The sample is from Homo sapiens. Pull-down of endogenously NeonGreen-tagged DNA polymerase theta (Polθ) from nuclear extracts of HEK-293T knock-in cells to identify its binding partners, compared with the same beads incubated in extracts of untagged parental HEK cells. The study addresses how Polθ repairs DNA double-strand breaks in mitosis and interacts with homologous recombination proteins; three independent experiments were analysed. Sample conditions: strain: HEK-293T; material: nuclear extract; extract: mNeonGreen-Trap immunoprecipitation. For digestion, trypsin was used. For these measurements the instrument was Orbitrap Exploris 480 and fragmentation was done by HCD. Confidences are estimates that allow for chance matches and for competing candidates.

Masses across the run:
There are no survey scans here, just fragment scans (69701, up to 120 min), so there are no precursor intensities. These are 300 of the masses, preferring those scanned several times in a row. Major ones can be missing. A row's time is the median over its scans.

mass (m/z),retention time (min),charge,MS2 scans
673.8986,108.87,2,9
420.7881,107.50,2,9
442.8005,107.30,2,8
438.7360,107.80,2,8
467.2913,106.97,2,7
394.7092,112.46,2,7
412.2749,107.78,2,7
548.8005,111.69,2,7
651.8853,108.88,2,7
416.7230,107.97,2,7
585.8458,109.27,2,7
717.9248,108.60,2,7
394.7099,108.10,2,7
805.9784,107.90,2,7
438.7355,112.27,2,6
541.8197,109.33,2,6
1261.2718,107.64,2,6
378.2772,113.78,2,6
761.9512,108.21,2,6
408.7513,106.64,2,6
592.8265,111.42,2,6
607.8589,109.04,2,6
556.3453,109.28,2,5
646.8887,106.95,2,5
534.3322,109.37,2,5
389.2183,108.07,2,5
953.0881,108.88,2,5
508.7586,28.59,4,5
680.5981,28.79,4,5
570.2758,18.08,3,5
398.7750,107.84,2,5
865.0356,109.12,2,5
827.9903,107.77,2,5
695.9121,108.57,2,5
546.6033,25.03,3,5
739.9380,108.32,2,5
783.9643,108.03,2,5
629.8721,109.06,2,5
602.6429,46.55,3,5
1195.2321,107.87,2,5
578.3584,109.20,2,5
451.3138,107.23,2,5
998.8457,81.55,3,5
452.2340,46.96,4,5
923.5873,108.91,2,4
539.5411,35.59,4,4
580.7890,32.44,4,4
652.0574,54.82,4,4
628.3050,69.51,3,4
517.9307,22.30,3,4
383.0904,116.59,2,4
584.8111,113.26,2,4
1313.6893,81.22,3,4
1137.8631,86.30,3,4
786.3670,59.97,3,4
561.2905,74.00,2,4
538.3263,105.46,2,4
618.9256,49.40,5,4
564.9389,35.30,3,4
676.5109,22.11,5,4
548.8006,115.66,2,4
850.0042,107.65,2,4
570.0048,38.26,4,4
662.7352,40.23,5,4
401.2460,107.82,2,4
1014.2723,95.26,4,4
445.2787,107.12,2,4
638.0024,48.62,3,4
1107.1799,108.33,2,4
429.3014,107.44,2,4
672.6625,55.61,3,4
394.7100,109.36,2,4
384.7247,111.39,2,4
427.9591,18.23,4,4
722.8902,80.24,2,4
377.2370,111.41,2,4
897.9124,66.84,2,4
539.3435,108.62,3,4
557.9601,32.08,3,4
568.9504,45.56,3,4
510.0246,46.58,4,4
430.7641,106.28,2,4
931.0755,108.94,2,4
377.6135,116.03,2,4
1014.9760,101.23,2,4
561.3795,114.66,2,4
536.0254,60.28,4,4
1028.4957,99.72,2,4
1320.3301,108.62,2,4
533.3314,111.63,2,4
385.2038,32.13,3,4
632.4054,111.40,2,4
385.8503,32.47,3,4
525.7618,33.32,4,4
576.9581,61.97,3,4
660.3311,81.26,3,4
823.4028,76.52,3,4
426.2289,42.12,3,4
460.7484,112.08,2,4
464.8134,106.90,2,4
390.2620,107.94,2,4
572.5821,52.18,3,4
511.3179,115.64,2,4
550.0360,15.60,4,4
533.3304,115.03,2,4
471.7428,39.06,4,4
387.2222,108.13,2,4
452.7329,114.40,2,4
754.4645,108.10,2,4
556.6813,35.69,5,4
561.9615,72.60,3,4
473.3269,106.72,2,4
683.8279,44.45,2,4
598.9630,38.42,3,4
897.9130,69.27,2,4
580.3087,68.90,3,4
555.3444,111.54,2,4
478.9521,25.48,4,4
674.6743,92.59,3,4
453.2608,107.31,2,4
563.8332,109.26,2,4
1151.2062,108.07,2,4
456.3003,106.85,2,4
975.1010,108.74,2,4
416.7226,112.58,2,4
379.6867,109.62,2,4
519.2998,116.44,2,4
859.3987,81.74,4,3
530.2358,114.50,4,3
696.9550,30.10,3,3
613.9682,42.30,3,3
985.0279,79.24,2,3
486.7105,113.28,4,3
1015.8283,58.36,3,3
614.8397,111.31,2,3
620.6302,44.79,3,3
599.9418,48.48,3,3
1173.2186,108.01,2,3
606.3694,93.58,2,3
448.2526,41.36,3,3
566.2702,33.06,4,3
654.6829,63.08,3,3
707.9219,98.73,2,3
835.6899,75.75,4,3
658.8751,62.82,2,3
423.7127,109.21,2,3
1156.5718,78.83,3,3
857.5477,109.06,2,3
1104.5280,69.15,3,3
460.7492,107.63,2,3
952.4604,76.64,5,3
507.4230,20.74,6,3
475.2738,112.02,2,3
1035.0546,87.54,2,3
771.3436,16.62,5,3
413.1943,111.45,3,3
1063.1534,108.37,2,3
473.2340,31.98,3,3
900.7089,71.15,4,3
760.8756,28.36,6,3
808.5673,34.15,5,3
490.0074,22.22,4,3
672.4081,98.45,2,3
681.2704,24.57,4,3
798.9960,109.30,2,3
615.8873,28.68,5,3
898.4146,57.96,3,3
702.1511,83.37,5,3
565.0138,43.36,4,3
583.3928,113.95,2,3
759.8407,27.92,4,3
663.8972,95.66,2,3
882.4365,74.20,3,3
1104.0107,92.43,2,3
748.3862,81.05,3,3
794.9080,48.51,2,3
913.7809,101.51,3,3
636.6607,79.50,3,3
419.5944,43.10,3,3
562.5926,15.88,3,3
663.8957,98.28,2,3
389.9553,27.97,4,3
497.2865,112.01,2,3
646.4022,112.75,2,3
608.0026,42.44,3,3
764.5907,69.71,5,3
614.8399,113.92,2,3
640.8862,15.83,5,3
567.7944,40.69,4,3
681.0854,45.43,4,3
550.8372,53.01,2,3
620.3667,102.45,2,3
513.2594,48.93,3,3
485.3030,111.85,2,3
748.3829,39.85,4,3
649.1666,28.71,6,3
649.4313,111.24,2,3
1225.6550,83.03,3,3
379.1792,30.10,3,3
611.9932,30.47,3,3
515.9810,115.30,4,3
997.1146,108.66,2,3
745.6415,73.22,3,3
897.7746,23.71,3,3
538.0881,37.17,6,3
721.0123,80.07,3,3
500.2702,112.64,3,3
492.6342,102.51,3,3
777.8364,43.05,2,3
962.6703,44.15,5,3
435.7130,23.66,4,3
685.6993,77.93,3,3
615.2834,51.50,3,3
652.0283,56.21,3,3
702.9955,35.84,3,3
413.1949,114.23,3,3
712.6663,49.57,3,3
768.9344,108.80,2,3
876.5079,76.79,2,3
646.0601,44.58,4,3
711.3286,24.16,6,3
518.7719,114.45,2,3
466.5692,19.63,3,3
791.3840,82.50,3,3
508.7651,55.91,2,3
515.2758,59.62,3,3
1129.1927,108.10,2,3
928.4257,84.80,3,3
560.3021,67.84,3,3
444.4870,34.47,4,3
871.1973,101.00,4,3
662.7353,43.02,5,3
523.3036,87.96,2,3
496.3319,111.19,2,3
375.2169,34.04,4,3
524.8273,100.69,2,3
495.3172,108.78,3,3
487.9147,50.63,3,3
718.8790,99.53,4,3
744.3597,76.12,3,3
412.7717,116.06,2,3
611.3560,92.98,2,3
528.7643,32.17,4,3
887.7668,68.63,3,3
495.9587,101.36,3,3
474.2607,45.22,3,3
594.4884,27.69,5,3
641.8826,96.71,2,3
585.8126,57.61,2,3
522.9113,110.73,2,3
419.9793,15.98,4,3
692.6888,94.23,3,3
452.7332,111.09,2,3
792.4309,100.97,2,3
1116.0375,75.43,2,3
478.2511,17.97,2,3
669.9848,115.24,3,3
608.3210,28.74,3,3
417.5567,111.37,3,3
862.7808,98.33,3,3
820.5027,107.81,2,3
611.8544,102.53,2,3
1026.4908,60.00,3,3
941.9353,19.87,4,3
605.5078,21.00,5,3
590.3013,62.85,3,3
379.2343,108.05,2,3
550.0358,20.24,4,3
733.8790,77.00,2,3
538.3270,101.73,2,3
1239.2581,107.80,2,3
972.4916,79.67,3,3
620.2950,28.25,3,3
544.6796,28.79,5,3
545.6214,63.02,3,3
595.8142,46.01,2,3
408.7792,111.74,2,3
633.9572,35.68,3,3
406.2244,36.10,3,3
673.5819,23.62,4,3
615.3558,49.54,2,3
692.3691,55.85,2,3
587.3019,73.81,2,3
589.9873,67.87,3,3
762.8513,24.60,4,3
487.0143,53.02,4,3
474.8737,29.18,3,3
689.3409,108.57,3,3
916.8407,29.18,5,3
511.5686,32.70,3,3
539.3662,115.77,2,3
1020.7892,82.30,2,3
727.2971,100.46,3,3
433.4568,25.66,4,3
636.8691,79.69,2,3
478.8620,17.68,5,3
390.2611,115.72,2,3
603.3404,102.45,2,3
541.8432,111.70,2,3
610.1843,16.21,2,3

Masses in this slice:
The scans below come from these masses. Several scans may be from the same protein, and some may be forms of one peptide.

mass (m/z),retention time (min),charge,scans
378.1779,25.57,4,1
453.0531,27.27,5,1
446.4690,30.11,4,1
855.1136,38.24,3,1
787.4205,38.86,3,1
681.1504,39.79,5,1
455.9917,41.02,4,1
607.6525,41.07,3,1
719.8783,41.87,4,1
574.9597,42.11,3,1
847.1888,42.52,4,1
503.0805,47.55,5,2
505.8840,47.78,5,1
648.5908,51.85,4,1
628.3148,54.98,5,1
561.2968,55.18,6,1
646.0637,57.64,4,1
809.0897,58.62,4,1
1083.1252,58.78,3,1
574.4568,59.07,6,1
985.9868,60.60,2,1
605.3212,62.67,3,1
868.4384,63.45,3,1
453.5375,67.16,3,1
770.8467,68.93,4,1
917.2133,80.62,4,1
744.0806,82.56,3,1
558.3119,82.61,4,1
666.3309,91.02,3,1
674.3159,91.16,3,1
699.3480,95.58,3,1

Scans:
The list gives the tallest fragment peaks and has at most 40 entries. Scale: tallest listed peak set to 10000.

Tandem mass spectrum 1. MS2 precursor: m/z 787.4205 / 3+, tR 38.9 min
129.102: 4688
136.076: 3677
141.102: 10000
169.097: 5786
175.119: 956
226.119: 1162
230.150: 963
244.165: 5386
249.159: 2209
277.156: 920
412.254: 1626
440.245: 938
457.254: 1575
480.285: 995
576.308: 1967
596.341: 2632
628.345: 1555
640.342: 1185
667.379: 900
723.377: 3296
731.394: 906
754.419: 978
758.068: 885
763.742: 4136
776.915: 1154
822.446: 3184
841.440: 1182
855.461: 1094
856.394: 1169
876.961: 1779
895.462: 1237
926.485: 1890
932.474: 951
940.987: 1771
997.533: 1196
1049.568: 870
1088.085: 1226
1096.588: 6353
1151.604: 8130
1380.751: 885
Proposed sequence: APPTLQAETATKPQATSAPSPAPK (99%)
Interpreted peaks: 244.165 y2 | 412.254 y4 | 596.341 y6 | 667.379 y7 | 754.419 y8 | 855.461 y9 | 926.485 y10 | 1151.604 y12 | 576.308 y12++ | 640.342 y13++ | 1380.751 y14 | 776.915 y16++ | 841.440 y17++ | 876.961 y18++ | 940.987 y19++ | 997.533 y20++ | 1096.588 y22++ | 731.394 y22+++ | 763.742 y23+++ | 169.097 b2 | 480.285 b5 | 129.102 y1-H2O | 932.474 y19-NH3++ | 1088.085 y22-NH3++ | 141.102 a2 | 226.119 internal PQ | 230.150 internal TK

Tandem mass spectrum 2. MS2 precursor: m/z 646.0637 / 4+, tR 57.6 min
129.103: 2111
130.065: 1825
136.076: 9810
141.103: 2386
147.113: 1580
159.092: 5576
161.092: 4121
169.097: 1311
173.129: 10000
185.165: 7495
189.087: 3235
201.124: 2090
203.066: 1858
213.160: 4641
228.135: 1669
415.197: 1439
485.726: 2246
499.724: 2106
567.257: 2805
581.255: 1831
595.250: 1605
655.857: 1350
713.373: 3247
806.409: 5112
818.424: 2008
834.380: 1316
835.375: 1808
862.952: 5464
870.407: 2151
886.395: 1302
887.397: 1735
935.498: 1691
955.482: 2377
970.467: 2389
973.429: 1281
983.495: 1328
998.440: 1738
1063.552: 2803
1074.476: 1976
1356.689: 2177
Proposed sequence: SISDAPAPAYHDPLYLEDQVSHR (60%)
Interpreted peaks: 870.407 y7 | 983.495 y8 | 1356.689 y11 | 970.467 y16++ | 201.124 b2 | 173.129 a2 | 136.076 imm. Y

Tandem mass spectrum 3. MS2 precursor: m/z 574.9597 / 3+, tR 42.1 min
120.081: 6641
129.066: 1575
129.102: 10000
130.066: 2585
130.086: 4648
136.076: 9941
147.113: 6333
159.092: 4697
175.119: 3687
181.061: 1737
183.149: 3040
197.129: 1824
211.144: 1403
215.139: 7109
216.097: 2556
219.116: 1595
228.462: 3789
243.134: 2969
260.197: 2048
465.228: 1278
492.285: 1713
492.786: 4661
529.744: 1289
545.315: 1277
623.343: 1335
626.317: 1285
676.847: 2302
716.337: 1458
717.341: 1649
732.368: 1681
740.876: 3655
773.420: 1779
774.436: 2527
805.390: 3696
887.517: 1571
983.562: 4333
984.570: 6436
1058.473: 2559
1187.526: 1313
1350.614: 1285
Proposed sequence: IEQTSRDGNVAEYLK (99%)
Interpreted peaks: 147.113 y1 | 260.197 y2 | 623.343 y5 | 626.317 y11++ | 676.847 y12++ | 740.876 y13++ | 805.390 y14++ | 243.134 b2 | 129.102 y1-H2O | 130.086 y1-NH3 | 732.368 y13-NH3++ | 215.139 a2 | 136.076 imm. Y

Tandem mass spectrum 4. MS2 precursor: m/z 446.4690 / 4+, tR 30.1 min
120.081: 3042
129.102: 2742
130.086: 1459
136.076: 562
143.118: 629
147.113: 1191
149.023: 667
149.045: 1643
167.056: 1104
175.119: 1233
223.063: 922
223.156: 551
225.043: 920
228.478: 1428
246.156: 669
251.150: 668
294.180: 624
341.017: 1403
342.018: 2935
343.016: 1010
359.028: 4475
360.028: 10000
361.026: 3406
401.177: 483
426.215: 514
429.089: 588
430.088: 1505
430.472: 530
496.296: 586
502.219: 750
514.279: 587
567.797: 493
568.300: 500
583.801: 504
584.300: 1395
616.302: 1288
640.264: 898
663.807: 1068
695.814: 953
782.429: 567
Proposed sequence: DRETM[+15.9949]GHRYVEVFK (90%)
Interpreted peaks: 147.113 y1 | 294.180 y2 | 567.797 y9++ | 401.177 b3 | 502.219 b4 | 695.814 b11++ | 129.102 y1-H2O | 130.086 y1-NH3 | 430.472 precursor-CH4SO++++ | 120.081 imm. F | 136.076 imm. Y | 568.300 y9++ isotope

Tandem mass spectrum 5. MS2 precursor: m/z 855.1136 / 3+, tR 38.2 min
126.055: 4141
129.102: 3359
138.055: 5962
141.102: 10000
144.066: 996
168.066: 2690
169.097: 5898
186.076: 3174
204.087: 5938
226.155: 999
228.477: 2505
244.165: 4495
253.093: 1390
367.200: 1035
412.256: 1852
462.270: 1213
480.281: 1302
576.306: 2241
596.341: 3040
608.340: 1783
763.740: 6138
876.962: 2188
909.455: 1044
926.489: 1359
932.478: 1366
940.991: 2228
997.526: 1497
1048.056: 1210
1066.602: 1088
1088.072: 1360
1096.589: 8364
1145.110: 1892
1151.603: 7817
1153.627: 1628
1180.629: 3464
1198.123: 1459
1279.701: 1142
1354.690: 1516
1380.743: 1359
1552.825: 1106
Proposed sequence: APPTLQAETATKPQATSAPSPAPK with O-linked sugar of composition HexNAc1 (+203.079 Da) (unlocalised) (90%)
Interpreted peaks: 244.165 y2 | 412.256 y4 | 596.341 y6 | 926.489 y10 | 1151.603 y12 | 576.306 y12++ | 1279.701 y13 | 1380.743 y14 | 1552.825 y16 | 876.962 y18++ | 940.991 y19++ | 997.526 y20++ | 1048.056 y21++ | 1096.589 y22++ | 1145.110 y23++ | 763.740 y23+++ | 169.097 b2 | 367.200 b4 | 480.281 b5 | 608.340 b6 | 909.455 b9 | 129.102 y1-H2O | 226.155 y2-H2O | 932.478 y19-NH3++ | 1088.072 y22-NH3++ | 462.270 b5-H2O | 141.102 a2 | 138.055 ox HexNAc fragment | 144.066 ox HexNAc fragment | 168.066 ox HexNAc-2H2O | 186.076 ox HexNAc-H2O | 204.087 ox HexNAc | 1180.629 Y0++

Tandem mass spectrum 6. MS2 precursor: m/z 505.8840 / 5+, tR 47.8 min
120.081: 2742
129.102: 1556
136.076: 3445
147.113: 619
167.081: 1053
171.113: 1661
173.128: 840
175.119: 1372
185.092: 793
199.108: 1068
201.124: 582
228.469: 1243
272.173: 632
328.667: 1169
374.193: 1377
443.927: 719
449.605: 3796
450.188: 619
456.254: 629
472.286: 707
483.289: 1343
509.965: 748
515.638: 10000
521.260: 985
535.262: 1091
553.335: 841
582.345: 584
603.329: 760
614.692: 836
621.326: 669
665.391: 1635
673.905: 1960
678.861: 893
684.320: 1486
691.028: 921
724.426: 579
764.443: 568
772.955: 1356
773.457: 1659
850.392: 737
Proposed sequence: VHHFYPSLPTPLLRPSGR[+14.0157]PSPR (40%); or VHHFYPSLPTPLLR[+14.0157]PSGRPSPR (40%)
The doubt is over which residue is modified.
Interpreted peaks, assuming the first: 175.119 y1 | 272.173 y2 | 456.254 y4 | 228.469 y6+++ | 673.905 y12++ | 449.605 y12+++ | 724.426 y13++ | 483.289 y13+++ | 772.955 y14++ | 515.638 y14+++ | 553.335 y15+++ | 582.345 y16+++ | 614.692 y17+++ | 374.193 b3 | 521.260 b4 | 684.320 b5 | 665.391 y6-H2O | 764.443 y14-NH3++ | 850.392 b7-H2O | 167.081 internal PS-H2O | 171.113 internal PT-CO | 173.128 internal SL-CO | 185.092 internal PS | 199.108 internal PT | 201.124 internal SL | 120.081 imm. F | 136.076 imm. Y | 773.457 y14++ isotope

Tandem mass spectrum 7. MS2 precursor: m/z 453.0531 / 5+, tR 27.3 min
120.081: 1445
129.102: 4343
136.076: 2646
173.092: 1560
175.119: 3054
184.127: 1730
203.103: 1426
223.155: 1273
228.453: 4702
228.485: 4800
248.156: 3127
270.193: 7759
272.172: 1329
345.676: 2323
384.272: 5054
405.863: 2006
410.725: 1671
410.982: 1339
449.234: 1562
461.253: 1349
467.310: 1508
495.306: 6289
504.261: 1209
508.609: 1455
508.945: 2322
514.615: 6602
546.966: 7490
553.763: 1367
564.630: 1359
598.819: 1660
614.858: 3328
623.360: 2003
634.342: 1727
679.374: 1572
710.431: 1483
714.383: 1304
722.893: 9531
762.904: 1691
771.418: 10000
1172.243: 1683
Proposed sequence: RLPQQPPSEQRPHTAHLLR (99%)
Interpreted peaks: 175.119 y1 | 710.431 y6 | 614.858 y10++ | 679.374 y11++ | 722.893 y12++ | 771.418 y13++ | 514.615 y13+++ | 546.966 y14+++ | 270.193 b2 | 184.127 b3++ | 495.306 b4 | 248.156 b4++ | 623.360 b5 | 714.383 y12-NH3++ | 762.904 y13-NH3++ | 467.310 a4 | 173.092 internal TA

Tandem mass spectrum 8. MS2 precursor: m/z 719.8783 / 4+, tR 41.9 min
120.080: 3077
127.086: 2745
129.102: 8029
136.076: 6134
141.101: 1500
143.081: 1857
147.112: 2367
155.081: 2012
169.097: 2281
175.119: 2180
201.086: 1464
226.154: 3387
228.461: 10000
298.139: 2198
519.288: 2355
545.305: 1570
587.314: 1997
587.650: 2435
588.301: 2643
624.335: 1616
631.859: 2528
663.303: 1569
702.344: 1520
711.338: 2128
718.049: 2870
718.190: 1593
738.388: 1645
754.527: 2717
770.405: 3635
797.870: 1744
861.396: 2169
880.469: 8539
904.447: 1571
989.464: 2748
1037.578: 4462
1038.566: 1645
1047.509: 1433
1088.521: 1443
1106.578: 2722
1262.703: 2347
Proposed sequence: AAAPAEGPPGGIQPEAAEPKPTAEAPKAPR (60%)
Interpreted peaks: 175.119 y1 | 1037.578 y10 | 519.288 y10++ | 1262.703 y12 | 631.859 y12++ | 880.469 y17++ | 587.314 y17+++ | 1106.578 y22++ | 770.405 y23+++ | 143.081 b2 | 298.139 internal PAE | 624.335 internal PKPTAE | 587.650 y17+++ isotope

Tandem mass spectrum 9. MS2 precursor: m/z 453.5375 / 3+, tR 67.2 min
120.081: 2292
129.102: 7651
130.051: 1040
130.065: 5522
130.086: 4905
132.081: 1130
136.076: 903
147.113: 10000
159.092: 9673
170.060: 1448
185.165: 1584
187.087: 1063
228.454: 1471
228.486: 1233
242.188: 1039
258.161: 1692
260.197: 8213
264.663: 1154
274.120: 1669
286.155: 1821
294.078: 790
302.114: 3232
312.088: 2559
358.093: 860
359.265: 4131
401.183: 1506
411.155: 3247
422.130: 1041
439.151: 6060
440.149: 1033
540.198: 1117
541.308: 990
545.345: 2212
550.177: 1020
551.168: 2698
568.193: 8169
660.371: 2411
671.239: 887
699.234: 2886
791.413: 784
Proposed sequence: SNNVEMDWVLK and an aluminium ion in place of three protons (+23.958 Da), position not fixed by the fragments (90%)
Interpreted peaks: 147.113 y1 | 260.197 y2 | 359.265 y3 | 545.345 y4 | 660.371 y5 | 791.413 y6 | 568.193 b5 | 699.234 b6 | 129.102 y1-H2O | 130.086 y1-NH3 | 242.188 y2-H2O | 264.663 y4-NH3++ | 551.168 b5-NH3 | 540.198 a5 | 671.239 a6 | 258.161 internal WV-CO | 274.120 internal DW-CO | 286.155 internal WV | 302.114 internal DW | 401.183 internal DWV | 159.092 imm. W

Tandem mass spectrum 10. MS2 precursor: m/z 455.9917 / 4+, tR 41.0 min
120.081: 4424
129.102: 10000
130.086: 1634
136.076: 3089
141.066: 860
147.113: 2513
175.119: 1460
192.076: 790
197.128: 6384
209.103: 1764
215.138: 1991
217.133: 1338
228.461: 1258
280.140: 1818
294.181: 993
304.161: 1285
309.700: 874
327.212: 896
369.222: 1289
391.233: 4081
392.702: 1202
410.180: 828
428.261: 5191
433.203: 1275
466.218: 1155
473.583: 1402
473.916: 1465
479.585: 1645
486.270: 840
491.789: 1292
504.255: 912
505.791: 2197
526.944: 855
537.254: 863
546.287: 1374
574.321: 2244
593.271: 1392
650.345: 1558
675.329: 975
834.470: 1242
Proposed sequence: ELAAHWAAHTDVKPFK (99%)
Interpreted peaks: 147.113 y1 | 294.181 y2 | 391.233 y3 | 309.700 y5++ | 834.470 y7 | 486.270 y8++ | 650.345 y11++ | 479.585 y12+++ | 526.944 y14+++ | 129.102 y1-H2O | 130.086 y1-NH3 | 504.255 b5-H2O | 593.271 b11-H2O++ | 215.138 a2 | 280.140 internal AAH | 466.218 internal AAHW | 120.081 imm. F

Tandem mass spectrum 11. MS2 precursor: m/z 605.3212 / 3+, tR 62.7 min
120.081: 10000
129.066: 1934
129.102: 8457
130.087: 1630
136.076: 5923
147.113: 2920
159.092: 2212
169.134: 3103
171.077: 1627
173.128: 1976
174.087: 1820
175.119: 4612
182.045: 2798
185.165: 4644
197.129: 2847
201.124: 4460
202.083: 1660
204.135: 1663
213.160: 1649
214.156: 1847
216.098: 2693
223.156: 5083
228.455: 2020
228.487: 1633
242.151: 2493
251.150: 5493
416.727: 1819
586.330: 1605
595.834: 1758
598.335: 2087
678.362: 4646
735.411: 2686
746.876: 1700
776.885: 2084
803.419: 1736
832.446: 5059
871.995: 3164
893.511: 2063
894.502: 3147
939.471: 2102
Proposed sequence: not identified

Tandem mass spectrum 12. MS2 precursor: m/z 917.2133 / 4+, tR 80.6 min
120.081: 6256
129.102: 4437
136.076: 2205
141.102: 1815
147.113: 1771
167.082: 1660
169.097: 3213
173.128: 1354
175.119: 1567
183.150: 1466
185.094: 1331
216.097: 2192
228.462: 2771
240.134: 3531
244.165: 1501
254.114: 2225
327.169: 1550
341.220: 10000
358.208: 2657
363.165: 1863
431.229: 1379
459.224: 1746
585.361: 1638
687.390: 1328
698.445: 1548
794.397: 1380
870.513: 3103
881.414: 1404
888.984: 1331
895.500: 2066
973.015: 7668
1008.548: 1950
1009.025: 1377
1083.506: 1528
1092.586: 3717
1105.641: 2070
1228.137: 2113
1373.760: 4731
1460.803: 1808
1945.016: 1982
Proposed sequence: QSFLFGTQNTSPSSPAAPAASSASPMFKPIFTAPPK (90%)
Interpreted peaks: 147.113 y1 | 244.165 y2 | 341.220 y3 | 870.513 y8 | 1373.760 y12 | 687.390 y12++ | 1460.803 y13 | 888.984 y17++ | 1945.016 y19 | 973.015 y19++ | 1008.548 y20++ | 1092.586 y22++ | 1228.137 y25++ | 216.097 b2 | 363.165 b3 | 129.102 y1-H2O | 459.224 b4-NH3 | 141.102 internal PA-CO | 167.082 internal SP-H2O | 169.097 internal PA | 185.094 internal SP | 240.134 internal PAA | 327.169 internal SPAA | 120.081 imm. F

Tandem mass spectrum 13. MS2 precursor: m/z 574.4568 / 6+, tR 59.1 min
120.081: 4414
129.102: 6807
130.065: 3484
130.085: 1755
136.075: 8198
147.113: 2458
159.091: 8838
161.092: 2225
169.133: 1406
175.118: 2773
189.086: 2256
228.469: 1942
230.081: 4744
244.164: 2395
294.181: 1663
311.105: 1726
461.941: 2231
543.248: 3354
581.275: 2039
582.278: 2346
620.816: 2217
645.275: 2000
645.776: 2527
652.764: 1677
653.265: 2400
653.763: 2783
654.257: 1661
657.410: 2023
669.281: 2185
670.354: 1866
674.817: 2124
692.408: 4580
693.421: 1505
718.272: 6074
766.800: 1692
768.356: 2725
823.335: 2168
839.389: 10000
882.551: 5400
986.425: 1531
Proposed sequence: RHDSS[+79.9663]GSGHSAFEPLVASGVPASFVPKPGSLKR (25%); or RHDS[+79.9663]SGSGHSAFEPLVASGVPASFVPKPGSLKR (20%); or RHDSSGS[+79.9663]GHSAFEPLVASGVPASFVPKPGSLKR (20%); or RHDSSGSGHS[+79.9663]AFEPLVASGVPASFVPKPGSLKR (20%)
The doubt is over which residue is modified.
Interpreted peaks, assuming the first: 175.118 y1 | 657.410 y6 | 882.551 y8 | 692.408 y13++ | 461.941 y13+++ | 718.272 b13++ | 766.800 b14++ | 823.335 b15++ | 669.281 b13-H3PO4++ | 120.081 imm. F

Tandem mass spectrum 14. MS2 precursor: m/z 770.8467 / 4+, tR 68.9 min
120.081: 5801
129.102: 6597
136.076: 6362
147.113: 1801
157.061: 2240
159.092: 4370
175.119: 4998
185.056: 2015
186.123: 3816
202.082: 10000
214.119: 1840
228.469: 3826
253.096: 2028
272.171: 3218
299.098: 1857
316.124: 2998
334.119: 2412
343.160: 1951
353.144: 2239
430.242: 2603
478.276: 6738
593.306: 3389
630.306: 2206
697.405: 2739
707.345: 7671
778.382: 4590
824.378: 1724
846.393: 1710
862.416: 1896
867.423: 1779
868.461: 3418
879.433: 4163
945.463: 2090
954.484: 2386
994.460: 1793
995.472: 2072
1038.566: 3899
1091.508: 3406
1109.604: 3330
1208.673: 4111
Proposed sequence: SNNVEMDWVLKHTGPNS[+79.9663]PDTANDGFVR (70%); or SNNVEMDWVLKHT[+79.9663]GPNSPDTANDGFVR (15%)
The doubt is over which residue is modified.
Interpreted peaks, assuming the first: 175.119 y1 | 478.276 y4 | 593.306 y5 | 707.345 y6 | 778.382 y7 | 879.433 y8 | 994.460 y9 | 1091.508 y10 | 846.393 y22+++ | 202.082 b2 | 316.124 b3 | 862.416 y8-NH3 | 954.484 y18-H3PO4++ | 185.056 b2-NH3 | 299.098 b3-NH3 | 186.123 internal NV-CO | 214.119 internal NV | 343.160 internal NVE | 120.081 imm. F | 159.092 imm. W | 995.472 y9 isotope

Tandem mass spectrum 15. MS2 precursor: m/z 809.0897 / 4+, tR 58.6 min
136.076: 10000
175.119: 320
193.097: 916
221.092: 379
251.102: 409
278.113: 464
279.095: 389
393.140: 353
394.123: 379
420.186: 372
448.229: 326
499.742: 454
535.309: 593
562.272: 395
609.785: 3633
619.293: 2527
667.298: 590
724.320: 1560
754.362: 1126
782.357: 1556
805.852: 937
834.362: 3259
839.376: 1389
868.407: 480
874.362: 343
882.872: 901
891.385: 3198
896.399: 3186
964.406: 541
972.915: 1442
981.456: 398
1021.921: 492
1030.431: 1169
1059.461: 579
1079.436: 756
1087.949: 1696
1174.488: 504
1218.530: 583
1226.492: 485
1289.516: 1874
Proposed sequence: RGAYGGGYGGYDDYNGYNDGYGFGSDRFGR (99%)
Interpreted peaks: 175.119 y1 | 535.309 y4 | 499.742 y9++ | 609.785 y11++ | 667.298 y12++ | 724.320 y13++ | 805.852 y14++ | 834.362 y15++ | 891.385 y16++ | 972.915 y17++ | 1030.431 y18++ | 1087.949 y19++ | 1226.492 y22++ | 448.229 b4 | 562.272 b6 | 619.293 b7 | 782.357 b8 | 839.376 b9 | 896.399 b10 | 1059.461 b11 | 1174.488 b12 | 1289.516 b13 | 981.456 y9-NH3 | 882.872 y16-NH3++ | 964.406 y17-NH3++ | 1021.921 y18-NH3++ | 1079.436 y19-NH3++ | 754.362 a8 | 868.407 a10 | 193.097 internal YG-CO | 221.092 internal YG | 251.102 internal YD-CO | 278.113 internal YN | 279.095 internal YD | 393.140 internal DYN | 394.123 internal YDD | 136.076 imm. Y

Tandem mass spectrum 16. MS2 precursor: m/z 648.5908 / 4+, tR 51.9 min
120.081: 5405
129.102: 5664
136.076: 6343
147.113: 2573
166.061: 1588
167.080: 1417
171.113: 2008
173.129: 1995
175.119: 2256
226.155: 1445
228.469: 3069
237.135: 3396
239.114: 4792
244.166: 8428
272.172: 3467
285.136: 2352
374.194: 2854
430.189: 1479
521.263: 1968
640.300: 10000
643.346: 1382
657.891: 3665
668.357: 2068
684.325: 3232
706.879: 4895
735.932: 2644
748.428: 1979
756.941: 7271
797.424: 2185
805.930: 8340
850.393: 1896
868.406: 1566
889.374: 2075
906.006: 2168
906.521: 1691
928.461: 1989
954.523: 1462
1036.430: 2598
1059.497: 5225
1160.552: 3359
Proposed sequence: VHHFYPSLPTPLLRPSGRPS[+79.9663]PR (65%); or VHHFYPSLPTPLLRPS[+79.9663]GRPSPR (20%)
The doubt is over which residue is modified.
Interpreted peaks, assuming the first: 175.119 y1 | 272.172 y2 | 706.879 y12++ | 805.930 y14++ | 954.523 y17++ | 237.135 b2 | 374.194 b3 | 521.263 b4 | 684.325 b5 | 868.406 b7 | 657.891 y12-H3PO4++ | 756.941 y14-H3PO4++ | 797.424 y14-NH3++ | 850.393 b7-H2O | 285.136 internal HF | 120.081 imm. F | 136.076 imm. Y

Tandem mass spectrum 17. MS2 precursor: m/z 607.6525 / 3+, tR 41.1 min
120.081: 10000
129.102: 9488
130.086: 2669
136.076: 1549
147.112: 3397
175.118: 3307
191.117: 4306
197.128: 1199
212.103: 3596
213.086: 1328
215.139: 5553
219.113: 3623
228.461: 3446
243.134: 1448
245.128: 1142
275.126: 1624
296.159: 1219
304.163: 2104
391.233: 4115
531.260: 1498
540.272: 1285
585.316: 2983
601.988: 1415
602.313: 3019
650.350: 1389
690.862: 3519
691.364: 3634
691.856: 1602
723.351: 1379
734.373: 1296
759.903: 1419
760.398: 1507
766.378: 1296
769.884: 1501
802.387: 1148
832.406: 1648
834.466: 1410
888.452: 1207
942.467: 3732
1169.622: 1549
The same neutral mass as scan 10, in a different charge state and at about the same time. Shared peaks include scan 10's y1, y3, y7 and y11++.
Proposed sequence: ELAAHWAAHTDVKPFK (90%)
Interpreted peaks: 147.112 y1 | 391.233 y3 | 834.466 y7 | 650.350 y11++ | 243.134 b2 | 129.102 y1-H2O | 130.086 y1-NH3 | 296.159 b3-H2O | 832.406 b8-H2O | 215.139 a2 | 120.081 imm. F

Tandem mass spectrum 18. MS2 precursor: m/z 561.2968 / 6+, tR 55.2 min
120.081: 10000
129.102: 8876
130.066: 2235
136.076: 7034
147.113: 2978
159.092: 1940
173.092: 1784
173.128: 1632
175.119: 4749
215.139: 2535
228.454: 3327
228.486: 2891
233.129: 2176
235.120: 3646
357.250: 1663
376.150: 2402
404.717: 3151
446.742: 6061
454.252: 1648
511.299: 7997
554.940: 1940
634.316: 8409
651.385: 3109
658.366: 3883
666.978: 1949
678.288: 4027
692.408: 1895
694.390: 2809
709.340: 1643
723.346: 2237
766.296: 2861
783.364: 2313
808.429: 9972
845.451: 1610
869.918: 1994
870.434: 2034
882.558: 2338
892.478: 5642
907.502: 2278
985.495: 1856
Proposed sequence: RHDSSGSGHSAFEPLVASGVPASFVPKPGSLKR via the M+1 peak (60%)
Interpreted peaks: 175.119 y1 | 882.558 y8 | 692.408 y13++ | 678.288 b13++ | 783.364 b15++ | 120.081 imm. F

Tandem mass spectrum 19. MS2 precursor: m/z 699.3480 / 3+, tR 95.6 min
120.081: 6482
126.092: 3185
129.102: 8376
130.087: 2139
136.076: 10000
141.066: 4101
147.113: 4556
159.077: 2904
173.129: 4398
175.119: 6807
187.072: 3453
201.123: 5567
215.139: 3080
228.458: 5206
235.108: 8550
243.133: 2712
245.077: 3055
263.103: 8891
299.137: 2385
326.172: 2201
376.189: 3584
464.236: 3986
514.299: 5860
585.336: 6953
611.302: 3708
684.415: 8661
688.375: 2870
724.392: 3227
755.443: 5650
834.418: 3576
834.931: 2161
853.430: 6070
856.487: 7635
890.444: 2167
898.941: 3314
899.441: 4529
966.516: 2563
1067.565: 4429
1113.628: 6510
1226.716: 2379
Proposed sequence: ADIEDELDKTIELFSTEK (99%)
Interpreted peaks: 147.113 y1 | 464.236 y4 | 611.302 y5 | 724.392 y6 | 853.430 y7 | 966.516 y8 | 1067.565 y9 | 834.418 y14++ | 898.941 y15++ | 187.072 b2 | 129.102 y1-H2O | 130.087 y1-NH3 | 159.077 a2 | 120.081 imm. F | 899.441 y15++ isotope

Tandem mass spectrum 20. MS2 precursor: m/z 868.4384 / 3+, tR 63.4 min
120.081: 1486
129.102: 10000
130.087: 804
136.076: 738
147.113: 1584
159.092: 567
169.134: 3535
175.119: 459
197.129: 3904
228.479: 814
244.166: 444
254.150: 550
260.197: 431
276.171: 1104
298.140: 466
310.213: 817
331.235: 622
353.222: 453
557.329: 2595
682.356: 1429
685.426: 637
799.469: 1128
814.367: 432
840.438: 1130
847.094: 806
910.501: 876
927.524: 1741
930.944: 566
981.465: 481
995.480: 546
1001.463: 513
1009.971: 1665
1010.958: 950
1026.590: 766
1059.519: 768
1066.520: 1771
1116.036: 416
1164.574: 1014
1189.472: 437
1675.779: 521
Proposed sequence: no reliable match

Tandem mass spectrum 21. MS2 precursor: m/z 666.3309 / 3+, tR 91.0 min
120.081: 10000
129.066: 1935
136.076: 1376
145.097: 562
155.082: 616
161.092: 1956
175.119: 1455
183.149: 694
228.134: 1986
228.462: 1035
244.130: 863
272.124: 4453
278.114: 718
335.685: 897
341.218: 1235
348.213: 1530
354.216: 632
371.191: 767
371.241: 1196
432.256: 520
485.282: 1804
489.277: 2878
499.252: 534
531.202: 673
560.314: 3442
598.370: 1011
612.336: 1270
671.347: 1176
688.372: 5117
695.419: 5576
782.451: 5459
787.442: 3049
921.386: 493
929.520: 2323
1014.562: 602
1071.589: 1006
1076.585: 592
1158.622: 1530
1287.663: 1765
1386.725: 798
Proposed sequence: ATENDIYNFFSPLNPVR (99%)
Interpreted peaks: 175.119 y1 | 371.241 y3 | 485.282 y4 | 598.370 y5 | 695.419 y6 | 348.213 y6++ | 782.451 y7 | 929.520 y8 | 1076.585 y9 | 531.202 b5 | 921.386 b8 | 354.216 y3-NH3 | 155.082 b2-H2O | 145.097 a2 | 228.134 internal LN | 278.114 internal YN | 120.081 imm. F | 136.076 imm. Y

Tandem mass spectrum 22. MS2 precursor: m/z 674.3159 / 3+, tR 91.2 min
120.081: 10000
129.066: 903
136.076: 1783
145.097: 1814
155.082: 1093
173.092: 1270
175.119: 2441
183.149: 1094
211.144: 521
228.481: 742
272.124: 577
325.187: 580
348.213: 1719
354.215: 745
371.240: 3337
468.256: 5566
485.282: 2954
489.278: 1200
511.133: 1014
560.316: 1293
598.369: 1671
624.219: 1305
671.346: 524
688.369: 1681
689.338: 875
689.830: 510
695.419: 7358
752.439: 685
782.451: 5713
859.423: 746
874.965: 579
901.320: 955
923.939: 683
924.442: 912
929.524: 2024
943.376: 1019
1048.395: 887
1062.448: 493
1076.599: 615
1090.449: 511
Compared with scan 21, the neutral mass is about 23.95 Da heavier. The peaks in common include scan 21's y1, y3, y4, y5, y6, y6++, y7 and y8.
Proposed sequence: ATENDIYNFFSPLNPVR plus an aluminium ion in place of three protons (+23.958 Da), site not determined (90%)
Interpreted peaks: 175.119 y1 | 371.240 y3 | 485.282 y4 | 598.369 y5 | 695.419 y6 | 348.213 y6++ | 782.451 y7 | 929.524 y8 | 173.092 b2 | 354.215 y3-NH3 | 468.256 y4-NH3 | 155.082 b2-H2O | 145.097 a2 | 183.149 internal PL-CO | 211.144 internal PL | 325.187 internal PLN | 120.081 imm. F | 136.076 imm. Y

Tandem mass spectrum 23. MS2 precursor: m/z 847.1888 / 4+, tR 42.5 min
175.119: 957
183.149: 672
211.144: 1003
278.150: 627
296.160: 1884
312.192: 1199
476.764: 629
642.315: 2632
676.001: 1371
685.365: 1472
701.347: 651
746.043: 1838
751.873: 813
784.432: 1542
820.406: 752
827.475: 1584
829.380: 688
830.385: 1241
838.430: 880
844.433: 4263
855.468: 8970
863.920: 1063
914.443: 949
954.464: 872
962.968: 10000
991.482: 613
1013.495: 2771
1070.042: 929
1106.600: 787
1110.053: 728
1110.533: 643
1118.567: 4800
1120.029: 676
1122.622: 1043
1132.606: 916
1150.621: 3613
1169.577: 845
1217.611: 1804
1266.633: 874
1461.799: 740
Proposed sequence: LRGTQEVAPPTPLTPTSHTANTSPRPVSGMER (90%)
Interpreted peaks: 175.119 y1 | 701.347 y13++ | 751.873 y14++ | 820.406 y15++ | 863.920 y16++ | 914.443 y17++ | 962.968 y18++ | 642.315 y18+++ | 1013.495 y19++ | 676.001 y19+++ | 1070.042 y20++ | 1118.567 y21++ | 746.043 y21+++ | 1217.611 y23++ | 844.433 y24+++ | 685.365 b6 | 784.432 b7 | 855.468 b8 | 476.764 b9++ | 1150.621 b11 | 1461.799 b14 | 954.464 y18-NH3++ | 1110.053 y21-NH3++ | 1132.606 b11-H2O | 827.475 a8 | 1122.622 a11 | 183.149 internal PL-CO | 211.144 internal PL | 278.150 internal PPT-H2O | 296.160 internal PPT | 312.192 internal TPL

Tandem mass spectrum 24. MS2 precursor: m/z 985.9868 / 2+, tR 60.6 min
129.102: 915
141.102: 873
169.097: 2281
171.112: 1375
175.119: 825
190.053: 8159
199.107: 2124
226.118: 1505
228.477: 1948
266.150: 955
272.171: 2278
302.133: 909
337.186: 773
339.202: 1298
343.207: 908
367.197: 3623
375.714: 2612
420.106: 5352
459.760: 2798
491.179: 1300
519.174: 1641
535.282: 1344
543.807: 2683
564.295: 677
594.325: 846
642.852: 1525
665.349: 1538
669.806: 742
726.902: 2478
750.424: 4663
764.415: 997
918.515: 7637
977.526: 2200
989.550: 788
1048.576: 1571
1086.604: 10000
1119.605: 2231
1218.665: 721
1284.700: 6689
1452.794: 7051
Proposed sequence: [+42.0106]-M[+15.9949]DDVPAPTPAPAPPAAAAPR (99%)
Interpreted peaks: 175.119 y1 | 272.171 y2 | 343.207 y3 | 750.424 y8 | 918.515 y10 | 459.760 y10++ | 989.550 y11 | 1086.604 y12 | 543.807 y12++ | 594.325 y13++ | 1284.700 y14 | 642.852 y14++ | 1452.794 y16 | 726.902 y16++ | 190.053 b1 | 420.106 b3 | 519.174 b4 | 491.179 a4 | 141.102 internal PA-CO | 169.097 internal PA | 171.112 internal PT-CO | 199.107 internal PT | 266.150 internal PAP | 337.186 internal PAPA | 367.197 internal PAPT

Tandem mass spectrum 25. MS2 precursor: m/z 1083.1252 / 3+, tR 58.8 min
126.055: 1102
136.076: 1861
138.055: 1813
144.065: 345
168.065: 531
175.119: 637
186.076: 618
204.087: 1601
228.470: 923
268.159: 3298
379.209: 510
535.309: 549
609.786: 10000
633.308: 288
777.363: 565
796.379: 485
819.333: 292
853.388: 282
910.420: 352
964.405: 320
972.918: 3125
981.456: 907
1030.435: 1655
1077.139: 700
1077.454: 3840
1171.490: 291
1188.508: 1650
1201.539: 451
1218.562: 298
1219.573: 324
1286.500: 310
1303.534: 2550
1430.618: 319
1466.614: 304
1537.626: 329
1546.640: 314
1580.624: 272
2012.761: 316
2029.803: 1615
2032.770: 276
Proposed sequence: R[+14.0157]GAYGGGYGGYDDYNGYNDGYGFGSDRFGR (35%)
Interpreted peaks: 175.119 y1 | 379.209 y3 | 535.309 y4 | 268.159 y4++ | 1218.562 y11 | 609.786 y11++ | 972.918 y17++ | 1030.435 y18++ | 633.308 b7 | 796.379 b8 | 853.388 b9 | 910.420 b10 | 1188.508 b12 | 1303.534 b13 | 1466.614 b14 | 1580.624 b15 | 819.333 b16++ | 2029.803 b19 | 777.363 y7-NH3 | 981.456 y9-NH3 | 1201.539 y11-NH3 | 1430.618 y13-NH3 | 964.405 y17-NH3++ | 1171.490 b12-NH3 | 1286.500 b13-NH3 | 2012.761 b19-NH3 | 1077.139 precursor-H2O+++ | 1077.454 precursor-NH3+++ | 136.076 imm. Y | 1219.573 y11 isotope

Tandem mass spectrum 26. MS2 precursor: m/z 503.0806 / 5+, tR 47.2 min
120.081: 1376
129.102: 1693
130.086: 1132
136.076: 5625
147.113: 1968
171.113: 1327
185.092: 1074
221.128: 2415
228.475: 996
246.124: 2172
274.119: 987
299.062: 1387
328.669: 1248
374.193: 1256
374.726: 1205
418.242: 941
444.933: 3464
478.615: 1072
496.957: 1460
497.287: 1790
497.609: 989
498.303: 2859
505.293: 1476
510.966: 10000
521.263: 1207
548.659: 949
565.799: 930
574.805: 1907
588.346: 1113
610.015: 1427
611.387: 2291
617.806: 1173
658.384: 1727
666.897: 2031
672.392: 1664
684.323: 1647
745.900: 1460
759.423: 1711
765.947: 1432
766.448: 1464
Proposed sequence: VHHFYPSLPTPLLRPSGRPSPR (90%)
Interpreted peaks: 666.897 y12++ | 444.933 y12+++ | 478.615 y13+++ | 765.947 y14++ | 510.966 y14+++ | 548.659 y15+++ | 374.193 b3 | 521.263 b4 | 684.323 b5 | 658.384 y12-NH3++ | 185.092 internal PS | 120.081 imm. F | 136.076 imm. Y | 766.448 y14++ isotope
Likely also present: RLIDLHSPSEIVK [z=3] - 147.113 y1 | 498.303 b4 | 611.387 b5 | 672.392 y6 | 759.423 y7

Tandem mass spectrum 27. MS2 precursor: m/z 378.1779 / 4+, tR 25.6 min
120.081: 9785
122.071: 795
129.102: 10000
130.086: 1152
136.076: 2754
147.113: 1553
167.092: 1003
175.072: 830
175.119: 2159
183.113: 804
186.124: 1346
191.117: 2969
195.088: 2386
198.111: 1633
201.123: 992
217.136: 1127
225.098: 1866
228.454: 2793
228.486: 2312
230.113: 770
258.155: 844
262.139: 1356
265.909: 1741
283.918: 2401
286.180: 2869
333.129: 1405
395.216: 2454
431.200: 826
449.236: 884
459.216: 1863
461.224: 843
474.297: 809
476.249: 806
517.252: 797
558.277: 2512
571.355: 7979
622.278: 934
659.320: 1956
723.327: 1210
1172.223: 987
Proposed sequence: AFGHSSSLTYHM[+15.9949]R (90%)
Interpreted peaks: 175.119 y1 | 459.216 y3 | 230.113 y3++ | 622.278 y4 | 723.327 y5 | 431.200 y11+++ | 258.155 y2-CH4SO | 395.216 y3-CH4SO | 198.111 y3-CH4SO++ | 558.277 y4-CH4SO | 191.117 a2 | 120.081 imm. F | 136.076 imm. Y

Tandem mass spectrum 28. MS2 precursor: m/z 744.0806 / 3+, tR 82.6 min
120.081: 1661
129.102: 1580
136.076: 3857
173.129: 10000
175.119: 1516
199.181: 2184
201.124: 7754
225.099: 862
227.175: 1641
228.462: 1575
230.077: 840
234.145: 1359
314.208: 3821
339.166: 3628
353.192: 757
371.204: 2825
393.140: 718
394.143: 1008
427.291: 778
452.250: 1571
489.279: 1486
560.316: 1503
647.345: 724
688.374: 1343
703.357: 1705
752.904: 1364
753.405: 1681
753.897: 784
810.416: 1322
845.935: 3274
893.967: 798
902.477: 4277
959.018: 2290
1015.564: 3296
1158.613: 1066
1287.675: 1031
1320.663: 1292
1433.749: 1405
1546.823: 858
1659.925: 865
Proposed sequence: TVLLLADQMISRIEYIHSK (99%)
Interpreted peaks: 234.145 y2 | 371.204 y3 | 752.904 y12++ | 810.416 y13++ | 845.935 y14++ | 902.477 y15++ | 959.018 y16++ | 1015.564 y17++ | 201.124 b2 | 314.208 b3 | 427.291 b4 | 129.102 y1-H2O | 353.192 y3-H2O | 893.967 y15-NH3++ | 173.129 a2 | 199.181 internal LL-CO | 225.099 internal HS | 227.175 internal LL | 136.076 imm. Y | 753.405 y12++ isotope

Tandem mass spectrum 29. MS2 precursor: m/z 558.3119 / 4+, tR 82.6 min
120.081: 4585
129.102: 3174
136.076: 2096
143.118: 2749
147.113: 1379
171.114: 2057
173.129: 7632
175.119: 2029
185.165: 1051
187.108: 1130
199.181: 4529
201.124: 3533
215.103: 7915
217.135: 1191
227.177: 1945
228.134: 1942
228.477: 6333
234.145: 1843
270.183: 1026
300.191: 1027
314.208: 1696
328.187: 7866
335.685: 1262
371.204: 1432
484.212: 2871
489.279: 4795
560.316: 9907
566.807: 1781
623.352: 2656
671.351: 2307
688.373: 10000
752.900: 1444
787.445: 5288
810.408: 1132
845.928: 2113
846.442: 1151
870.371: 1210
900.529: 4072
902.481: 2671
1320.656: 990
Same neutral mass as scan 28, in a different charge state and at about the same time. Recurring here: scan 28's b2, b3, y2, y3, y12++, y13++, y14++ and y15++.
Proposed sequence: TVLLLADQMISRIEYIHSK (99%)
Interpreted peaks: 147.113 y1 | 234.145 y2 | 371.204 y3 | 566.807 y9++ | 623.352 y10++ | 752.900 y12++ | 810.408 y13++ | 845.928 y14++ | 902.481 y15++ | 201.124 b2 | 314.208 b3 | 129.102 y1-H2O | 173.129 a2 | 136.076 imm. Y

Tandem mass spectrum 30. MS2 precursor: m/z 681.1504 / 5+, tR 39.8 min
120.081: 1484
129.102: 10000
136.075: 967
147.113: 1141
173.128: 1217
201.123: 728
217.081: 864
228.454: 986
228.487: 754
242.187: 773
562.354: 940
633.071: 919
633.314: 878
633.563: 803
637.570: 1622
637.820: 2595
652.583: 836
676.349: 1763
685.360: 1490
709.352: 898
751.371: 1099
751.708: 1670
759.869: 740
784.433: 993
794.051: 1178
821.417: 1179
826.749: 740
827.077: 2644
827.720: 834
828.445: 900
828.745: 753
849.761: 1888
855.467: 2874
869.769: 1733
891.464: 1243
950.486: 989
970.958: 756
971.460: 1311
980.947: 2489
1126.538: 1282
Compared with scan 23, this peptide measures about 15.99 Da heavier. Shared peaks include that scan's b6, b7 and b8. Moved by the same mass, divided by the ion's charge: that scan's y13++ to 709.352, y14++ to 759.869, y18++ to 970.958, y21++ to 1126.538, y21+++ to 751.371.
Proposed sequence: LRGTQEVAPPTPLTPTSHTANTSPRPVSGM[+15.9949]ER (60%)
Interpreted peaks: 709.352 y13++ | 759.869 y14++ | 970.958 y18++ | 1126.538 y21++ | 751.371 y21+++ | 849.761 y24+++ | 685.360 b6 | 784.433 b7 | 855.467 b8 | 751.708 y21+++ isotope | 971.460 y18++ isotope

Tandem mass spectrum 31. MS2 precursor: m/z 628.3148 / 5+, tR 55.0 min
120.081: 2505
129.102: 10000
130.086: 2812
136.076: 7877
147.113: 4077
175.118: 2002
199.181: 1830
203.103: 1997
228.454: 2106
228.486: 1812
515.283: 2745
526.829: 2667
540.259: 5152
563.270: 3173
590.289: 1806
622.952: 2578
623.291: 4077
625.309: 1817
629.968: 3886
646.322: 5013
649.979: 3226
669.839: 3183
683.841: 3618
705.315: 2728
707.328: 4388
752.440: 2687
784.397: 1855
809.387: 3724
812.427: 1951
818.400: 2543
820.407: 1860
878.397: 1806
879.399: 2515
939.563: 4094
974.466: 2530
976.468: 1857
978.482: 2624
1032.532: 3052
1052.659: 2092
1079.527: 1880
Proposed sequence: YRYERLEDQLHDLTDLHQHETANLK (90%)
Interpreted peaks: 147.113 y1 | 812.427 y7 | 563.270 b8++ | 683.841 b10++ | 540.259 b12+++ | 974.466 b15++ | 649.979 b15+++ | 129.102 y1-H2O | 130.086 y1-NH3 | 136.076 imm. Y

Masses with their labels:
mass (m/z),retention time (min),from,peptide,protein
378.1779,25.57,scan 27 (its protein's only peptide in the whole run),AFGHSSSLTYHM[+15.9949]R,ZFP37 (rests on one peptide)
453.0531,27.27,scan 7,RLPQQPPSEQRPHTAHLLR,MFSD3
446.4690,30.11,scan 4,DRETM[+15.9949]GHRYVEVFK,HNRNPH1 (or a close relative)
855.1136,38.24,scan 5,"APPTLQAETATKPQATSAPSPAPK and O-linked sugar of composition HexNAc1 (+203.079 Da), position not fixed by the fragments",POM121C (or a close relative)
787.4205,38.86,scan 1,APPTLQAETATKPQATSAPSPAPK,POM121C (or a close relative)
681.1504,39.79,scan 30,LRGTQEVAPPTPLTPTSHTANTSPRPVSGM[+15.9949]ER (uncertain),"CSNK1D, if the peptide is right"
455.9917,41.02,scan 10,ELAAHWAAHTDVKPFK,FIZ1
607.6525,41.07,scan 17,ELAAHWAAHTDVKPFK,FIZ1
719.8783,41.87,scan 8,AAAPAEGPPGGIQPEAAEPKPTAEAPKAPR (uncertain),"ANKRD11, if the peptide is right"
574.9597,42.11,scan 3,IEQTSRDGNVAEYLK,TMCC3
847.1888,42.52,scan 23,LRGTQEVAPPTPLTPTSHTANTSPRPVSGMER,CSNK1D
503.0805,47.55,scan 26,VHHFYPSLPTPLLRPSGRPSPR,POM121C
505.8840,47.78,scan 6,VHHFYPSLPTPLLRPSGR[+14.0157]PSPR (site uncertain),POM121C
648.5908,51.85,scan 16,VHHFYPSLPTPLLRPSGRPS[+79.9663]PR (site uncertain),POM121C
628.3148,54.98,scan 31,YRYERLEDQLHDLTDLHQHETANLK,TMCC3
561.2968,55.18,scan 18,RHDSSGSGHSAFEPLVASGVPASFVPKPGSLKR via the M+1 peak (uncertain),"POM121C, if the peptide is right"
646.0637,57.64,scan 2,SISDAPAPAYHDPLYLEDQVSHR (uncertain),"REEP4, if the peptide is right"
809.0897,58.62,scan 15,RGAYGGGYGGYDDYNGYNDGYGFGSDRFGR,HNRNPH1
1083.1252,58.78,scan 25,R[+14.0157]GAYGGGYGGYDDYNGYNDGYGFGSDRFGR (only a guess),"HNRNPH1, if the peptide is right"
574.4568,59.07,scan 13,RHDSS[+79.9663]GSGHSAFEPLVASGVPASFVPKPGSLKR (site uncertain),POM121C
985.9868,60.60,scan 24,[+42.0106]-M[+15.9949]DDVPAPTPAPAPPAAAAPR,FIZ1
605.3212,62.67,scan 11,no label,-
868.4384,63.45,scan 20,no label,-
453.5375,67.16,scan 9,"SNNVEMDWVLK, carrying an aluminium ion in place of three protons (+23.958 Da) at an undetermined site",HNRNPH1
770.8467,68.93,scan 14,SNNVEMDWVLKHTGPNS[+79.9663]PDTANDGFVR (site uncertain),HNRNPH1
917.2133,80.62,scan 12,QSFLFGTQNTSPSSPAAPAASSASPMFKPIFTAPPK,POM121C (or a close relative)
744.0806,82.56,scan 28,TVLLLADQMISRIEYIHSK,CSNK1D (or a close relative)
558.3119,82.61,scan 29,TVLLLADQMISRIEYIHSK,CSNK1D (or a close relative)
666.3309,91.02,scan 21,ATENDIYNFFSPLNPVR,HNRNPH1 (or a close relative)
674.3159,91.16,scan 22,ATENDIYNFFSPLNPVR with an aluminium ion in place of three protons (+23.958 Da); the site is not settled,HNRNPH1 (or a close relative)
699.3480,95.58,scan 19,ADIEDELDKTIELFSTEK,ANKRD11

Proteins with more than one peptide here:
- Scans 1, 5, 6, 12, 13, 16 and 26: 4 peptides of Nuclear envelope pore membrane protein POM 121C (POM121C, A8CG34). These scans cover residues 171-192, 319-351 and 655-714 of its 1229 residues. 2 of the peptides could also come from a close relative. Scan 18 may belong here too.
- Scans 3 and 31: 2 peptides of Transmembrane and coiled-coil domain protein 3 (TMCC3, Q9ULS5). These scans cover residues 84-98 and 331-355 of its 477 residues.
- Scans 4, 9, 14, 15, 21 and 22: 5 peptides of Heterogeneous nuclear ribonucleoprotein H (HNRNPH1, P31943). These scans cover residues 74-114, 233-262 and 300-316 of its 449 residues. 2 of the peptides could also come from a close relative. Scan 25 may belong here too.
- Scans 10, 17 and 24: 2 peptides of Flt3-interacting zinc finger protein 1 (FIZ1, Q96SL8). These scans cover residues 1-20 and 214-229 of its 496 residues.
- Scans 23, 28 and 29: 2 peptides of Casein kinase I isoform delta (CSNK1D, P48730). These scans cover residues 104-122 and 334-365 of its 415 residues. 1 of the peptides could also come from a close relative. Scan 30 may belong here too.